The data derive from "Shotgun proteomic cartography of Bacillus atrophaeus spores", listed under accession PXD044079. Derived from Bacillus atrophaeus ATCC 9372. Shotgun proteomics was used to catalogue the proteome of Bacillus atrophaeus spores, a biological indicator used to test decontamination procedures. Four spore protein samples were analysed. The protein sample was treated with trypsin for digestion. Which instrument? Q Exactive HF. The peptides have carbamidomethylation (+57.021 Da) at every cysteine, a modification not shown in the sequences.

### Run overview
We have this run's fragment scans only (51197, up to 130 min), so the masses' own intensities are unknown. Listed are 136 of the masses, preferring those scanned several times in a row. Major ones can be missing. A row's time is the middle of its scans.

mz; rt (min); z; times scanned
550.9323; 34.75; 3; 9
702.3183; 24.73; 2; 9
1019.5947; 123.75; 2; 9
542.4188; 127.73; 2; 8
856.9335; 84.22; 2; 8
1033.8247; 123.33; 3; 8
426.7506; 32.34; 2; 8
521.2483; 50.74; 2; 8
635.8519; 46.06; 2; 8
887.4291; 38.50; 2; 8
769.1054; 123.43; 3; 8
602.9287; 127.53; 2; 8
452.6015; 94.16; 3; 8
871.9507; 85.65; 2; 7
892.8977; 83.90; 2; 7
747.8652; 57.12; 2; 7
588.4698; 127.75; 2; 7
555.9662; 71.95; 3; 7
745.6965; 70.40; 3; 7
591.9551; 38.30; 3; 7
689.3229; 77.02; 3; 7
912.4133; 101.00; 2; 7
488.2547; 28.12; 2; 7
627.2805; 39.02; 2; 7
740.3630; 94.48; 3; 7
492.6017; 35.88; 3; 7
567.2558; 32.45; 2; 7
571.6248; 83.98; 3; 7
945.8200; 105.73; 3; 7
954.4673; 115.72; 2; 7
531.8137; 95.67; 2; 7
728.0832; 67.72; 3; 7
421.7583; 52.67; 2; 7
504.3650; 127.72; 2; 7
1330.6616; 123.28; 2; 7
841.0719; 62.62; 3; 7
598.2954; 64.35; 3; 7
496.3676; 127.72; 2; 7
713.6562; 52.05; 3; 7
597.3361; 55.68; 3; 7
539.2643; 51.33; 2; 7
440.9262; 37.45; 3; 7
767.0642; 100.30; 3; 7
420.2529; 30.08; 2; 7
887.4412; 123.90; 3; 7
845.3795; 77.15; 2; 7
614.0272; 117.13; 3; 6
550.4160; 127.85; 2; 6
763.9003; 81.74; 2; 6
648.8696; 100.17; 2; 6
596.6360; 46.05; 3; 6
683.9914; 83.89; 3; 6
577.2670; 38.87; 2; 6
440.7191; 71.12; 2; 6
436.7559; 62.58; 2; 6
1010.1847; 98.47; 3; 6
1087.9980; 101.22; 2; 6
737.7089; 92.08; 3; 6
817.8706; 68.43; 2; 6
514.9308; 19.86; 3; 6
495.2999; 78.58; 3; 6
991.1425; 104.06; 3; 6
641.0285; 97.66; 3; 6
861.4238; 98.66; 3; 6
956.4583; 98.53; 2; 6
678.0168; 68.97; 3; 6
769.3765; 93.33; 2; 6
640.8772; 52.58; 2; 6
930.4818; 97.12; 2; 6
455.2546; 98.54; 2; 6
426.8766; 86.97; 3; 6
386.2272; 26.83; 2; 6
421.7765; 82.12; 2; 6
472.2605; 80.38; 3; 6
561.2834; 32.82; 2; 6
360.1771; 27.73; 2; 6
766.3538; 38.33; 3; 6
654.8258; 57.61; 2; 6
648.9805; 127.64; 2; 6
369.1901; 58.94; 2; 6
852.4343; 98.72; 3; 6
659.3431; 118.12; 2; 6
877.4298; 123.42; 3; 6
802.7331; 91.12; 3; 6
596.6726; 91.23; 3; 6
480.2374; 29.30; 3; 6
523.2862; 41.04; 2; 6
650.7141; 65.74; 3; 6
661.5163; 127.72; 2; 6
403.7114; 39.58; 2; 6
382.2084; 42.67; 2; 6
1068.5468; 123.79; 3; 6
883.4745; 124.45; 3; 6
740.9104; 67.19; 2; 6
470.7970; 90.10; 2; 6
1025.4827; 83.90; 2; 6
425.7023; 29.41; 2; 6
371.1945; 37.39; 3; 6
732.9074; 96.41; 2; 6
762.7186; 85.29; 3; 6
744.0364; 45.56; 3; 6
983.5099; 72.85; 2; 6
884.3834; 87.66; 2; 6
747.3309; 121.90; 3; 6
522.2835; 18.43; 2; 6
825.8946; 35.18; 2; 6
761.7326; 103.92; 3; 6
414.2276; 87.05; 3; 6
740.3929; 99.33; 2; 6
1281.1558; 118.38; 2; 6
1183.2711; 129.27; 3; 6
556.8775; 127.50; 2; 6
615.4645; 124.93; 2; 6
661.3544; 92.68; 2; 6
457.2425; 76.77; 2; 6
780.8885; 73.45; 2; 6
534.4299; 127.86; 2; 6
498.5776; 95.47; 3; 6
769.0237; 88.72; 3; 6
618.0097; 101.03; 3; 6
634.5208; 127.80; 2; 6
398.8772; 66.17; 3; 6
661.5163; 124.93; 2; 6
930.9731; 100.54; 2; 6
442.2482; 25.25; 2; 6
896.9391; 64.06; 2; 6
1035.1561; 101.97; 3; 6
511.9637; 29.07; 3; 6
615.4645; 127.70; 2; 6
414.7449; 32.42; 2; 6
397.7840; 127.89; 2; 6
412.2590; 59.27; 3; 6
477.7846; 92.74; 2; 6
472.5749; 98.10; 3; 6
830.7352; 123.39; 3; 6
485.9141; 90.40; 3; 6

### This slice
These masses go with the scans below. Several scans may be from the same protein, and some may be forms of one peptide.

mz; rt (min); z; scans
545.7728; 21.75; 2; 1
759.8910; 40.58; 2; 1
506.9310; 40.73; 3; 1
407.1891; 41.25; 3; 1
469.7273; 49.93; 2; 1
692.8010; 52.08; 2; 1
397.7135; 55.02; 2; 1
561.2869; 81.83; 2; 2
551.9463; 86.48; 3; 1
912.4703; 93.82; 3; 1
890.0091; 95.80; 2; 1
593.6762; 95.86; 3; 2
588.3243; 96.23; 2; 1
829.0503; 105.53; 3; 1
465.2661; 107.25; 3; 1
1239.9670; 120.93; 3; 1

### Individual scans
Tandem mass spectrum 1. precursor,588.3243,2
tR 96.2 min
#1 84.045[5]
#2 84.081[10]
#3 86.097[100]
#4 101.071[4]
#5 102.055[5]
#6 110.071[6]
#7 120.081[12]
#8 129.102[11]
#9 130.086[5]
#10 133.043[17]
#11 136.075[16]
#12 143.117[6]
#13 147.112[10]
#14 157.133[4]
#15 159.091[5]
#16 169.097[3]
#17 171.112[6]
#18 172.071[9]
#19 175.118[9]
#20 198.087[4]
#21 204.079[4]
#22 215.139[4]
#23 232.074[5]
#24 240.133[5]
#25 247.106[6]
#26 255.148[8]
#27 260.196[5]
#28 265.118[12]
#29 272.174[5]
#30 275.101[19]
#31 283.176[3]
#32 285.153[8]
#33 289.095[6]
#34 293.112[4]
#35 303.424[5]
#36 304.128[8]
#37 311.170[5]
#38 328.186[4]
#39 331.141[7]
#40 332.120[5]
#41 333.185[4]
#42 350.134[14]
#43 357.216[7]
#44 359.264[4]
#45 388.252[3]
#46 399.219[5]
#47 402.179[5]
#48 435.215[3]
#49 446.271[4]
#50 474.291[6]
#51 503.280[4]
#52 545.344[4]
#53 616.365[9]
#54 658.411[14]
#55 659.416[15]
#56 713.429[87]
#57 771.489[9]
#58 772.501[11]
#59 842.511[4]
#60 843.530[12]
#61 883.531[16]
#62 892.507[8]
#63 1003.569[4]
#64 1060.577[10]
Peak annotations: Imm-E-H2O at 84.045 | Imm-L/I at 86.097 | a1 at 102.055 | Imm-Y at 136.075 | internal-PA at 169.097 | y1 at 175.118 | a2 at 265.118 | b2-H2O at 275.101 | b2 at 293.112 | b3-H2O at 332.120 | y3 at 333.185 | b3 at 350.134 | y7++ at 357.216 | y4 at 446.271 | y5 at 545.344 | y7 at 713.429 | y9 at 883.531
What it could be:
1) EYGLPAVLGTR [0.99]
Protein: Phosphotransferase (BATR1942_15470, A0ABN3ZG24)
Probably mixed in: IGCAIAIDVLK, 2+, precursor 586.84. Ions: y1 at 147.112 | b2 at 171.112 | y2 at 260.196 | b3 at 331.141 | y3 at 359.264 | b4 at 402.179 | y4 at 474.291 | y6 at 658.411

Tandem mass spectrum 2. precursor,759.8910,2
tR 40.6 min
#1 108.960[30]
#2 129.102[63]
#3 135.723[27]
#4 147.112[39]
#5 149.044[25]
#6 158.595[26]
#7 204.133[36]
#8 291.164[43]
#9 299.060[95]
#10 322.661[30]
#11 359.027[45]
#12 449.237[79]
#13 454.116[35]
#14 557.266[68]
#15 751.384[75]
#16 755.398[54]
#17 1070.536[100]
Peak annotations: y1-H2O at 129.102 | y1 at 147.112 | y2 at 204.133 | y3 at 291.164 | y5 at 449.237 | b5 at 557.266 | parent-NH3++ at 751.384 | b7 at 755.398 | b10 at 1070.536
What it could be:
1) LRDGDVVTVDGTSGK [0.90]
Protein: Phosphotransferase (BATR1942_15470, A0ABN3ZG24)

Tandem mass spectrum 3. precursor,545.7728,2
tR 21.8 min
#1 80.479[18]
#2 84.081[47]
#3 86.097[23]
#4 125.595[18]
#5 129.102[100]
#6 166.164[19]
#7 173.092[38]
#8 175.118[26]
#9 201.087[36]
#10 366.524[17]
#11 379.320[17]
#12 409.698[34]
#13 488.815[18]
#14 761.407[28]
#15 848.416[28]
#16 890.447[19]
Peak annotations: Imm-K-NH3 at 84.081 | Imm-L/I at 86.097 | y1-H2O at 129.102 | a2 at 173.092 | b2 at 201.087 | y8 at 761.407 | y9 at 890.447
What it could be:
1) AEESSQLAGAK [0.60]
Protein: Phosphotransferase (BATR1942_15470, A0ABN3ZG24), if the peptide is right

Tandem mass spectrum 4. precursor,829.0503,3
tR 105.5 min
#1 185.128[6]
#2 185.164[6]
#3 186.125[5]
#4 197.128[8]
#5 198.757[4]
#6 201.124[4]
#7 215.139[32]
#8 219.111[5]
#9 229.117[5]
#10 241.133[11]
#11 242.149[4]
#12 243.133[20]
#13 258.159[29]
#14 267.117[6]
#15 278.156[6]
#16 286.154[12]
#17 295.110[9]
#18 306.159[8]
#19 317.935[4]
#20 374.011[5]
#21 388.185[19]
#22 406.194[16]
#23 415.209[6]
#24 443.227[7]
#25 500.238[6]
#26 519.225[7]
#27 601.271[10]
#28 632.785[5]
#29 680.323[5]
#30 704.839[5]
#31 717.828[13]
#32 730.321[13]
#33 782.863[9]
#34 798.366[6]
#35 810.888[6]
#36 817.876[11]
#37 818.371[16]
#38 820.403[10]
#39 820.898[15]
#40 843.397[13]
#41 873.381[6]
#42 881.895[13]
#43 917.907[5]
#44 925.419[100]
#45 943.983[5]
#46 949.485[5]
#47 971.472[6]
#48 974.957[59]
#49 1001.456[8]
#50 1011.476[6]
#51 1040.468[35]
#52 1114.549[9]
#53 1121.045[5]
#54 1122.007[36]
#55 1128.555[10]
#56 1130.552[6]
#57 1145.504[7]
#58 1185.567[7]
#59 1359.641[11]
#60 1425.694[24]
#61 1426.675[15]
Peak annotations: internal-IA at 185.128 | a2 at 215.139 | internal-GIA at 242.149 | b2 at 243.133 | internal-YM-CO at 267.117 | internal-YM at 295.110 | y2 at 306.159 | b3-H2O at 388.185 | b3 at 406.194 | b4-H2O at 519.225 | y10++ at 632.785 | y11-H2O++ at 680.323 | y12++ at 717.828 | y14++ at 817.876 | y14++ iso1 at 818.371 | y15-NH3++ at 873.381 | y15++ at 881.895 | y16++ at 925.419 | y17++ at 974.957 | y18++ at 1040.468 | y19++ at 1122.007 | y11-H2O at 1359.641
What it could be:
1) ELYMVSQAEGIAERETNEEMR [0.90]
Protein: Phosphotransferase (BATR1942_15470, A0ABN3ZG24)

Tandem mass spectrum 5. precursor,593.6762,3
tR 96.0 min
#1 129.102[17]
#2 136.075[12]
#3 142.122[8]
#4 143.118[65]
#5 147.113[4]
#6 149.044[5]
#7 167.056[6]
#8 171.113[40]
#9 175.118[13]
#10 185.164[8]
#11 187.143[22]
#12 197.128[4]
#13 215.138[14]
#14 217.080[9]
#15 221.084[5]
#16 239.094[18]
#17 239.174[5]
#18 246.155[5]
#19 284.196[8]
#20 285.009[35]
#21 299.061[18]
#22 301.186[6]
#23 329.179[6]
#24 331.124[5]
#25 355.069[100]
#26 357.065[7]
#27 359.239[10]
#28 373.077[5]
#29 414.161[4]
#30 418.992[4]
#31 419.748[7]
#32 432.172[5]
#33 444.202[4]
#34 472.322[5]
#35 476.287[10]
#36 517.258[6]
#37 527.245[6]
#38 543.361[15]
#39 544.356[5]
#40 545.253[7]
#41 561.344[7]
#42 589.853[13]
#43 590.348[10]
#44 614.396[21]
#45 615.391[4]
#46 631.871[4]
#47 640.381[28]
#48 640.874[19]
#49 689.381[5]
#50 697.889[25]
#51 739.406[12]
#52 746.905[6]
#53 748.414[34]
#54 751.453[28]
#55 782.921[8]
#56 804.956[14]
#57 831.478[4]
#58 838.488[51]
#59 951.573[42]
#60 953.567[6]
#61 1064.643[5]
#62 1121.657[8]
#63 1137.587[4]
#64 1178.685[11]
Peak annotations: a2 at 143.118 | b2 at 171.113 | y1 at 175.118 | internal-IT-CO at 187.143 | internal-IT-H2O at 197.128 | internal-IT at 215.138 | internal-TD at 217.080 | y2 at 246.155 | b3 at 284.196 | internal-TGGI at 329.179 | internal-DTGG at 331.124 | y3 at 359.239 | y8++ at 419.748 | y4 at 472.322 | y9++ at 476.287 | y5 at 543.361 | y11++ at 561.344 | y12++ at 589.853 | y6 at 614.396 | y13-NH3++ at 631.871 | y13++ at 640.381 | y14-NH3++ at 689.381 | y14++ at 697.889 | y15-H2O++ at 739.406 | y15++ at 748.414 | y7 at 751.453 | y16++ at 804.956 | y8 at 838.488 | y9 at 951.573 | y10 at 1064.643 | y12 at 1178.685
What it could be:
1) AVITDTGGILSHAAIIAR [0.99]
Protein: Phosphotransferase (BATR1942_15470, A0ABN3ZG24)

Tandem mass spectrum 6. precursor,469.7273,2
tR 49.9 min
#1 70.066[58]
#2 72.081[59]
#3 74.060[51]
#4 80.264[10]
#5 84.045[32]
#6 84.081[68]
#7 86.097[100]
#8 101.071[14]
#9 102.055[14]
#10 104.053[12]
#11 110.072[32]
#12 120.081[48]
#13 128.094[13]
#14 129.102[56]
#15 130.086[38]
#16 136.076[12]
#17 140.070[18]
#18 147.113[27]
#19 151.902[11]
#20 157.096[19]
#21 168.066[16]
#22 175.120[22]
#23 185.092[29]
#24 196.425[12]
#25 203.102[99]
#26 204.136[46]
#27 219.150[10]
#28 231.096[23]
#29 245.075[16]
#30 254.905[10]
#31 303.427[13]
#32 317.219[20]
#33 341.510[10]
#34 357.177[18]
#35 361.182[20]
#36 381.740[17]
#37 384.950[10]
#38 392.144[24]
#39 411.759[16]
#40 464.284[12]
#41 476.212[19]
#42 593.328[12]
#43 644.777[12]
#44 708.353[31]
Peak annotations: a1 at 74.060 | Imm-E-H2O at 84.045 | Imm-K-NH3 at 84.081 | Imm-L/I at 86.097 | Imm-E at 102.055 | Imm-F at 120.081 | y1-H2O at 129.102 | y1-NH3 at 130.086 | y1 at 147.113 | a2 at 203.102 | y2 at 204.136 | b2 at 231.096 | internal-ED at 245.075 | y3 at 317.219 | internal-DEF at 392.144 | y4 at 464.284 | y5 at 593.328 | y6 at 708.353
What it could be:
1) TEDEFLGK [0.99]
Protein: Phosphotransferase (BATR1942_15470, A0ABN3ZG24)

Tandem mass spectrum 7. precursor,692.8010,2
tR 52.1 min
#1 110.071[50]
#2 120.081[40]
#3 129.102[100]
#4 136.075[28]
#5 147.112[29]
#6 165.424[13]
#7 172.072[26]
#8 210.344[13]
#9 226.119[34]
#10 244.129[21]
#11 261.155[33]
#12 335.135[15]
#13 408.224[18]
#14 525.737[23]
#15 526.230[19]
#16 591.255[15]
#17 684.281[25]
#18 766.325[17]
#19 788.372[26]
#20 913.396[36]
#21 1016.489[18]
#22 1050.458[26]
Peak annotations: Imm-H at 110.071 | Imm-F at 120.081 | y1-H2O at 129.102 | Imm-Y at 136.075 | y1 at 147.112 | b2 at 172.072 | y2-NH3 at 244.129 | y2 at 261.155 | b3 at 335.135 | y3 at 408.224 | y8++ at 525.737 | parent-NH3++ at 684.281 | y6 at 766.325 | y7 at 913.396 | y8 at 1050.458
What it could be:
1) NGYHFDNEFNK [0.99]
Protein: Phosphotransferase (BATR1942_15470, A0ABN3ZG24)

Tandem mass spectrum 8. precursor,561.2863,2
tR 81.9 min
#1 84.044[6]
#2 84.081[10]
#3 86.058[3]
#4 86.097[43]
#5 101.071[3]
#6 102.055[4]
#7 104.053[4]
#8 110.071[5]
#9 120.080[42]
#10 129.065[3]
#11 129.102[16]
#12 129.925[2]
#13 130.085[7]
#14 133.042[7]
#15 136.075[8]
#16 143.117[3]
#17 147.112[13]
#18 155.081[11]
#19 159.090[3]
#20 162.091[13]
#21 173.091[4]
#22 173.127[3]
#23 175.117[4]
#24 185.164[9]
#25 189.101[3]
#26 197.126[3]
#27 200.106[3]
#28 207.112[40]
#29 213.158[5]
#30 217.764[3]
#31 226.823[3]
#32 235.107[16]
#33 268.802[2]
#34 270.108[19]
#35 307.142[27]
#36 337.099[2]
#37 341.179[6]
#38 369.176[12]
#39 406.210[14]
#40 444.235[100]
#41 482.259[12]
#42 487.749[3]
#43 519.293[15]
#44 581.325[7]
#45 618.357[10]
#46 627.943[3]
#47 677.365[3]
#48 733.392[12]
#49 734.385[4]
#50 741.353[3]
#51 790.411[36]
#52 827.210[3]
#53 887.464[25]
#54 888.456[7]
Peak annotations: Imm-K-NH3 at 84.081 | Imm-L/I at 86.097 | Imm-F at 120.080 | y1-H2O at 129.102 | y1-NH3 at 130.085 | Imm-C(cam) at 133.042 | y1 at 147.112 | internal-PG at 155.081 | internal-VL-CO at 185.164 | a2 at 207.112 | internal-VL at 213.158 | b2 at 235.107 | internal-PGD at 270.108 | y2 at 307.142 | internal-PGDV at 369.176 | y3 at 406.210 | y8++ at 444.235 | internal-PGDVL at 482.259 | y9++ at 487.749 | y4 at 519.293 | internal-PGDVLV at 581.325 | y5 at 618.357 | y6 at 733.392 | y7 at 790.411 | y8 at 887.464
What it could be:
1) FSPGDVLVCK [0.99]
Protein: Phosphotransferase (BATR1942_15470, A0ABN3ZG24)

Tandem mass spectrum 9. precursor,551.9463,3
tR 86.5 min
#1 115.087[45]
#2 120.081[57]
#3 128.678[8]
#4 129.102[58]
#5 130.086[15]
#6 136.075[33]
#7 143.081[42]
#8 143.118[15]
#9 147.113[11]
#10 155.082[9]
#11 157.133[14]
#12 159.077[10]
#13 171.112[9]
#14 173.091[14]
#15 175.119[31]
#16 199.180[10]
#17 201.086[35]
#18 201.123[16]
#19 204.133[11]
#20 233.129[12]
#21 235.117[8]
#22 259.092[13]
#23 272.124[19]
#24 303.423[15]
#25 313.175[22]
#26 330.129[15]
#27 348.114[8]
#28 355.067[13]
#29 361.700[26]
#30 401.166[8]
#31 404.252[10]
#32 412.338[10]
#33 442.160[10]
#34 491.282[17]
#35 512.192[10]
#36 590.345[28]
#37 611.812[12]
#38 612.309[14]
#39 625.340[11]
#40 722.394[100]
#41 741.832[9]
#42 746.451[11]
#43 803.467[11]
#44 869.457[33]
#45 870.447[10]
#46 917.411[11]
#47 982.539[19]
Peak annotations: a2 at 115.087 | Imm-F at 120.081 | b2 at 143.081 | internal-AE-CO at 173.091 | y1 at 175.119 | internal-AE at 201.086 | internal-PH at 235.117 | internal-EE at 259.092 | b3 at 272.124 | y5++ at 313.175 | internal-AEE at 330.129 | y6++ at 361.700 | internal-EAAE at 401.166 | y10-H2O++ at 611.812 | y10-NH3++ at 612.309 | y5 at 625.340 | y6 at 722.394 | y7 at 869.457 | y8 at 982.539
What it could be:
1) AAEAAEELFPHLAER [0.99]
Protein: Phosphotransferase (BATR1942_15470, A0ABN3ZG24)

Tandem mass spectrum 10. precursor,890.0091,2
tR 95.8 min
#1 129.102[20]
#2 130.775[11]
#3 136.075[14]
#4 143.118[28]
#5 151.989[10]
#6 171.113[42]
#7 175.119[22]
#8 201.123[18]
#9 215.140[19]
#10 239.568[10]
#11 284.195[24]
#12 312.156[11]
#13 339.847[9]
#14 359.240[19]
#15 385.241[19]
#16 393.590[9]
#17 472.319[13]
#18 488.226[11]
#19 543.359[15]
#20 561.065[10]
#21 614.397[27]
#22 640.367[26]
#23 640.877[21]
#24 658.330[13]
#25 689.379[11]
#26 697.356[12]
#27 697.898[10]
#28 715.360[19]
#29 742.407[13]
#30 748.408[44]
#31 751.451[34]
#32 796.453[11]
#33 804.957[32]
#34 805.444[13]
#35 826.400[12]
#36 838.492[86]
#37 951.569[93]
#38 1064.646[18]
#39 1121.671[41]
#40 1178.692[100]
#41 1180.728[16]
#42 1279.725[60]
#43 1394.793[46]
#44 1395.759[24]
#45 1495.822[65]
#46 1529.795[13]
The same neutral mass as scan 5, at another charge and at about the same time. Shared peaks include scan 5's y8, y9, y10, y12, y13++, y14++, y15++ and y16++.
Peak annotations: a2 at 143.118 | b2 at 171.113 | y1 at 175.119 | internal-LS at 201.123 | internal-IT at 215.140 | b3 at 284.195 | y3 at 359.240 | b4 at 385.241 | y4 at 472.319 | y5 at 543.359 | y6 at 614.397 | y13++ at 640.367 | b7 at 658.330 | y14-NH3++ at 689.379 | b8-H2O at 697.356 | y14++ at 697.898 | b8 at 715.360 | y15++ at 748.408 | y7 at 751.451 | y16-NH3++ at 796.453 | y16++ at 804.957 | y8 at 838.492 | y9 at 951.569 | y10 at 1064.646 | y11 at 1121.671 | y12 at 1178.692 | y13 at 1279.725 | y14 at 1394.793 | y15 at 1495.822
What it could be:
1) AVITDTGGILSHAAIIAR [0.99]
Protein: Phosphotransferase (BATR1942_15470, A0ABN3ZG24)

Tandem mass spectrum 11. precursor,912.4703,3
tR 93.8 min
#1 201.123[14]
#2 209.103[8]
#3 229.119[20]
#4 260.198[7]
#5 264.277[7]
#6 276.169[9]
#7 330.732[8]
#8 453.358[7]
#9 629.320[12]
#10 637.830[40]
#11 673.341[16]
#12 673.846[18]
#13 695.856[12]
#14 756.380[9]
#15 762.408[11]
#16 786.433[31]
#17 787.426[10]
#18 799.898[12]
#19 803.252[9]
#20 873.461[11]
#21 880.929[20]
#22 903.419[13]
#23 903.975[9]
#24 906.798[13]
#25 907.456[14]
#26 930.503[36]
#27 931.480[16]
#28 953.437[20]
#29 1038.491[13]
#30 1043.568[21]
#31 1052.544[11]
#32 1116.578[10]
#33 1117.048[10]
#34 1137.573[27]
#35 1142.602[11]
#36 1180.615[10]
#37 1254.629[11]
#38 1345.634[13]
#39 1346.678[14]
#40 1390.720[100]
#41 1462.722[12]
Peak annotations: a2 at 201.123 | internal-HA at 209.103 | b2 at 229.119 | y2 at 260.198 | internal-FK at 276.169 | b10-NH3++ at 629.320 | b10++ at 637.830 | b11++ at 673.341 | b11++ iso1 at 673.846 | y13++ at 695.856 | b13-H2O++ at 756.380 | y7 at 786.433 | y15++ at 799.898 | y8 at 873.461 | parent-NH3+++ at 906.798 | y9 at 930.503 | y10 at 1043.568 | y20++ at 1116.578 | b9 at 1137.573 | y21++ at 1180.615 | y13 at 1390.720
What it could be:
1) EVFKEYELVHAPSYLGSPTAEQLK [0.90]
Protein: Phosphotransferase (BATR1942_15470, A0ABN3ZG24)

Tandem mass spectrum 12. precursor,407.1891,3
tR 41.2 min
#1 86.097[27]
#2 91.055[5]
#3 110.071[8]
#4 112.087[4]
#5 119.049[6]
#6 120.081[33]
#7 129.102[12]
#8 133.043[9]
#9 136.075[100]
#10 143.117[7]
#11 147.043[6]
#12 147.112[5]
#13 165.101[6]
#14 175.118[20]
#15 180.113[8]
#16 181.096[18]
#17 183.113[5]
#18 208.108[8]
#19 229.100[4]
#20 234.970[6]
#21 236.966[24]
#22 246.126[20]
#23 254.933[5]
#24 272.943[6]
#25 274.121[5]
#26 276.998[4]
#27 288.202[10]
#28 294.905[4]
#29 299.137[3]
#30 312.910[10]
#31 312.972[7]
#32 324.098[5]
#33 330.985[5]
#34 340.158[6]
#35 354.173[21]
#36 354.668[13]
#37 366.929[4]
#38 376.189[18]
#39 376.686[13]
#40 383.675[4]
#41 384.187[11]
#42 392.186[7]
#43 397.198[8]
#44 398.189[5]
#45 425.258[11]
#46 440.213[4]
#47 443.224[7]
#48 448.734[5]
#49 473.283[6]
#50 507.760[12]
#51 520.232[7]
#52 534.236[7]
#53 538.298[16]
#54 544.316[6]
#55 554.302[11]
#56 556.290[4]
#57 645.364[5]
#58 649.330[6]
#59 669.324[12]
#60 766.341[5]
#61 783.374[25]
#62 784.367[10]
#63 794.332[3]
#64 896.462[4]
Peak annotations: Imm-L/I at 86.097 | Imm-H at 110.071 | Imm-R-NH3 at 112.087 | Imm-C(cam) at 133.043 | Imm-Y at 136.075 | y1 at 175.118 | y2 at 288.202 | b2 at 324.098 | y6-NH3++ at 383.675 | y6++ at 392.186 | y3 at 425.258 | y7-NH3++ at 440.213 | y7++ at 448.734 | y8-NH3++ at 520.232 | y4 at 554.302 | y5 at 669.324 | y6-NH3 at 766.341 | y6 at 783.374 | y7 at 896.462
What it could be:
1) YCLNDEHIR [0.99]
Protein: Phosphotransferase (BATR1942_15470, A0ABN3ZG24)

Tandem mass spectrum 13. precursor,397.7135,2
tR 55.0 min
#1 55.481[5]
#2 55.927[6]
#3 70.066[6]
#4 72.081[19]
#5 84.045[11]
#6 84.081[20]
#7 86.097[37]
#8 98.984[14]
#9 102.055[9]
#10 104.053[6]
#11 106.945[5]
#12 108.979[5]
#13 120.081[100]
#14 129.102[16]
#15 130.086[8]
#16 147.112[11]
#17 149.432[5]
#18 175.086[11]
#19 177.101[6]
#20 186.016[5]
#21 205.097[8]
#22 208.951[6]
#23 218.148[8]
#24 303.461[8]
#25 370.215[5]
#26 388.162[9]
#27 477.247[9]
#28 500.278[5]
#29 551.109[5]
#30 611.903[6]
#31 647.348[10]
Peak annotations: no ion series assigned
What it could be: unidentified

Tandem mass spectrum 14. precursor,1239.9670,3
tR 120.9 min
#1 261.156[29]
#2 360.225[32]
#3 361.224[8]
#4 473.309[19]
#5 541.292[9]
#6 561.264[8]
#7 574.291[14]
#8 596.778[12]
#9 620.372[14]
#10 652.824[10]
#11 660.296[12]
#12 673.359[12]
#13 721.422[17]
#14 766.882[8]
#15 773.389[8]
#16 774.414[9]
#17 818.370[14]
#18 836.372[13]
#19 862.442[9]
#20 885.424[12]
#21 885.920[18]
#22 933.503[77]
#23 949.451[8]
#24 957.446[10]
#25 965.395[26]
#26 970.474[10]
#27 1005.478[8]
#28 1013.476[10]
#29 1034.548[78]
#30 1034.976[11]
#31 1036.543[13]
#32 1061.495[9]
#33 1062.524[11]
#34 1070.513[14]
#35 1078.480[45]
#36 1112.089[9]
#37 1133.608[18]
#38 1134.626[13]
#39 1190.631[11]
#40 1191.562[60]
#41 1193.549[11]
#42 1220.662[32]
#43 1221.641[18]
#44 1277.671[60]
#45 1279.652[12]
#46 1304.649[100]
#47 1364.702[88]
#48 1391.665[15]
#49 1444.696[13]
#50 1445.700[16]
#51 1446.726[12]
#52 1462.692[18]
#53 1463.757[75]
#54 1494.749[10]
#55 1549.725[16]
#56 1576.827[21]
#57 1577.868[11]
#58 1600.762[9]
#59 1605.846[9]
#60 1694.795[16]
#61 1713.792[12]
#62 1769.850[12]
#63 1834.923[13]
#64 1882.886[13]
Peak annotations: y2 at 261.156 | y3 at 360.225 | y4 at 473.309 | y5 at 620.372 | b12++ at 652.824 | internal-PDTFIV at 673.359 | y6 at 721.422 | b17++ at 885.424 | b17++ iso1 at 885.920 | y8 at 933.503 | b9 at 965.395 | b19++ at 970.474 | y9 at 1034.548 | b20++ at 1034.976 | b21-H2O++ at 1061.495 | b21++ at 1070.513 | b10 at 1078.480 | y10 at 1133.608 | b11 at 1191.562 | y11 at 1220.662 | y12 at 1277.671 | b12 at 1304.649 | y13 at 1364.702 | b13 at 1391.665 | b14-H2O at 1444.696 | b14-NH3 at 1445.700 | y14-NH3 at 1446.726 | b14 at 1462.692 | y14 at 1463.757 | b15 at 1549.725 | b16-H2O at 1694.795 | b17 at 1769.850 | b18 at 1882.886
What it could be:
1) NPVTHDDGELLISASYGLGEAIVSGSVTPDTFIVNK with an M+2 precursor [0.99]
Protein: Phosphotransferase (BATR1942_15470, A0ABN3ZG24)

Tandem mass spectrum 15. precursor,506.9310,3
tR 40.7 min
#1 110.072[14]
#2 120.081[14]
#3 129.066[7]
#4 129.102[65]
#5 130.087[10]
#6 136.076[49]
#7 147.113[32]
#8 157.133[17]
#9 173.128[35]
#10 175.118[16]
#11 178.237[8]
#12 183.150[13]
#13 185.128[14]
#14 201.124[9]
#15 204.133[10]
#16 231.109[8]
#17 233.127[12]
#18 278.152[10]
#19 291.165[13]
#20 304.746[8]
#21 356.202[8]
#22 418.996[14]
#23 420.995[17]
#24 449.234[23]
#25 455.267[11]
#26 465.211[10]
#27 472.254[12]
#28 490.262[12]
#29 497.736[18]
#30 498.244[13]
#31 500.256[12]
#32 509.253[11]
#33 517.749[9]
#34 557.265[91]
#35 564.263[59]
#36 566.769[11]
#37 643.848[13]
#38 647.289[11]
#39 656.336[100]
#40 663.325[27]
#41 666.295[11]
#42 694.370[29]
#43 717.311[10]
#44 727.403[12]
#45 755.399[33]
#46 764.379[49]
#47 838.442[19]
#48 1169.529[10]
The same neutral mass as scan 2, in a different charge state and at about the same time. Recurring here: scan 2's b5, b7, y1, y2, y3 and y5.
Peak annotations: y1-H2O at 129.102 | y1-NH3 at 130.087 | y1 at 147.113 | internal-VT-CO at 173.128 | internal-VT at 201.124 | y2 at 204.133 | y3 at 291.165 | y5 at 449.234 | b5 at 557.265 | y6 at 564.263 | b6 at 656.336 | y7 at 663.325 | a7 at 727.403 | b7 at 755.399 | y8 at 764.379 | b8-H2O at 838.442
What it could be:
1) LRDGDVVTVDGTSGK [0.99]
Protein: Phosphotransferase (BATR1942_15470, A0ABN3ZG24)

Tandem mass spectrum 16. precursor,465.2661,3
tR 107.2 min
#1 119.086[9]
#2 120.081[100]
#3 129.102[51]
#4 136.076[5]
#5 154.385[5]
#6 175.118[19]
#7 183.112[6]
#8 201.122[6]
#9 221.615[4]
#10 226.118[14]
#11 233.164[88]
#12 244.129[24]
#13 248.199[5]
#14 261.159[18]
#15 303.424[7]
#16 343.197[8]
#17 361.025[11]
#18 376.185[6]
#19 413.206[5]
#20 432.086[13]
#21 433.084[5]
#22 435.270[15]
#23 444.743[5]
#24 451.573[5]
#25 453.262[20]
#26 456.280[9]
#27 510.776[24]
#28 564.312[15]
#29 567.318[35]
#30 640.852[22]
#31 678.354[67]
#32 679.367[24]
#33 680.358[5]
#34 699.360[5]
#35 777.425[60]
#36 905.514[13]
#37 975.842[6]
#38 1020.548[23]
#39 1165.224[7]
Peak annotations: Imm-F at 120.081 | y1 at 175.118 | a2 at 233.164 | internal-DK at 244.129 | b2 at 261.159 | internal-DKV at 343.197 | internal-FLD at 376.185 | y3 at 435.270 | y7++ at 453.262 | internal-LDKV at 456.280 | y8++ at 510.776 | y4 at 564.312 | y9++ at 567.318 | y10++ at 640.852 | y5 at 678.354 | y6 at 777.425 | y7 at 905.514 | y8 at 1020.548
What it could be:
1) LFLDKVNEFLR [0.99]
Protein: Phosphotransferase (BATR1942_15470, A0ABN3ZG24)

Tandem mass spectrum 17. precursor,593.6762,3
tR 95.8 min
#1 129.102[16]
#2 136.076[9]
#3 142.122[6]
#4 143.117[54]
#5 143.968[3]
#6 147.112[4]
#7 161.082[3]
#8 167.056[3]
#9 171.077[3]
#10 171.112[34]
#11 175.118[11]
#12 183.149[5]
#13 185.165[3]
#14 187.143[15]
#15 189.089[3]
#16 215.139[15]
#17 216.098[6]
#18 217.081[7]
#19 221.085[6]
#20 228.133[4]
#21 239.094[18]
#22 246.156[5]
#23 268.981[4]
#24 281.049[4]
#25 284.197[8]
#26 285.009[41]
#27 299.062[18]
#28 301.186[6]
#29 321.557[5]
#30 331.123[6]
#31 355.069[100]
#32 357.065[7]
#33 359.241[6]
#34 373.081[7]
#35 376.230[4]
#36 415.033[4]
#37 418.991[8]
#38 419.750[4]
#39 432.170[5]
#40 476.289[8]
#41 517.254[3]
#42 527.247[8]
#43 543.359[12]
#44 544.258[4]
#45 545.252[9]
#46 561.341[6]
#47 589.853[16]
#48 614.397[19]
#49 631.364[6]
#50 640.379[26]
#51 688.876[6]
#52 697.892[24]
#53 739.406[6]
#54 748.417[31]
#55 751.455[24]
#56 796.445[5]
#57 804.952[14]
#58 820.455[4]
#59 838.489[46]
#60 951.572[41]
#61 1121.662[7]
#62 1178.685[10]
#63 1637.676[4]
Same precursor as scan 5 and at about the same time. Shared peaks include scan 5's y9++, y11++, y12, y12++, y13++, y14++, y15++ and y16++.
Peak annotations: a2 at 143.117 | b2 at 171.112 | y1 at 175.118 | internal-IT-CO at 187.143 | internal-TD-CO at 189.089 | internal-IT at 215.139 | internal-TGG at 216.098 | internal-TD at 217.081 | internal-GGI at 228.133 | y2 at 246.156 | b3 at 284.197 | internal-DTGG at 331.123 | y3 at 359.241 | y7++ at 376.230 | y8++ at 419.750 | y9++ at 476.289 | y5 at 543.359 | y11++ at 561.341 | y12++ at 589.853 | y6 at 614.397 | y13-H2O++ at 631.364 | y13++ at 640.379 | y14-H2O++ at 688.876 | y14++ at 697.892 | y15-H2O++ at 739.406 | y15++ at 748.417 | y7 at 751.455 | y16-NH3++ at 796.445 | y16++ at 804.952 | y8 at 838.489 | y9 at 951.572 | y11 at 1121.662 | y12 at 1178.685
What it could be:
1) AVITDTGGILSHAAIIAR [0.99]
Protein: Phosphotransferase (BATR1942_15470, A0ABN3ZG24)

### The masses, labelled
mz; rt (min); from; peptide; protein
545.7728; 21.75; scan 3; AEESSQLAGAK (uncertain); Phosphotransferase (A0ABN3ZG24), if the peptide is right
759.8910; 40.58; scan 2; LRDGDVVTVDGTSGK; Phosphotransferase (A0ABN3ZG24)
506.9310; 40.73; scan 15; LRDGDVVTVDGTSGK; Phosphotransferase (A0ABN3ZG24)
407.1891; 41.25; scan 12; YCLNDEHIR; Phosphotransferase (A0ABN3ZG24)
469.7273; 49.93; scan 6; TEDEFLGK; Phosphotransferase (A0ABN3ZG24)
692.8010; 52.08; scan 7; NGYHFDNEFNK; Phosphotransferase (A0ABN3ZG24)
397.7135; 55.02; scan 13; not assigned; -
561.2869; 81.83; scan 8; FSPGDVLVCK; Phosphotransferase (A0ABN3ZG24)
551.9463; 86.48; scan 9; AAEAAEELFPHLAER; Phosphotransferase (A0ABN3ZG24)
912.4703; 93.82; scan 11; EVFKEYELVHAPSYLGSPTAEQLK; Phosphotransferase (A0ABN3ZG24)
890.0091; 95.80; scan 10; AVITDTGGILSHAAIIAR; Phosphotransferase (A0ABN3ZG24)
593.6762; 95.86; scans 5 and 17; AVITDTGGILSHAAIIAR; Phosphotransferase (A0ABN3ZG24)
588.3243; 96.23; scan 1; EYGLPAVLGTR; Phosphotransferase (A0ABN3ZG24)
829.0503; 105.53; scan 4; ELYMVSQAEGIAERETNEEMR; Phosphotransferase (A0ABN3ZG24)
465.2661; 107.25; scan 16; LFLDKVNEFLR; Phosphotransferase (A0ABN3ZG24)
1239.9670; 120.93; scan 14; NPVTHDDGELLISASYGLGEAIVSGSVTPDTFIVNK with an M+2 precursor; Phosphotransferase (A0ABN3ZG24)

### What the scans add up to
- Scans 1, 2, 4, 5, 6, 7, 8, 9, 10, 11, 12, 14, 15, 16 and 17: 12 peptides of Phosphotransferase (BATR1942_15470, A0ABN3ZG24). These scans cover residues 119-126, 175-210, 223-243, 246-254, 382-396, 528-538, 572-582, 686-709, 755-764, 779-807 and 813-827 of its 834 residues. Scan 3 may belong here too.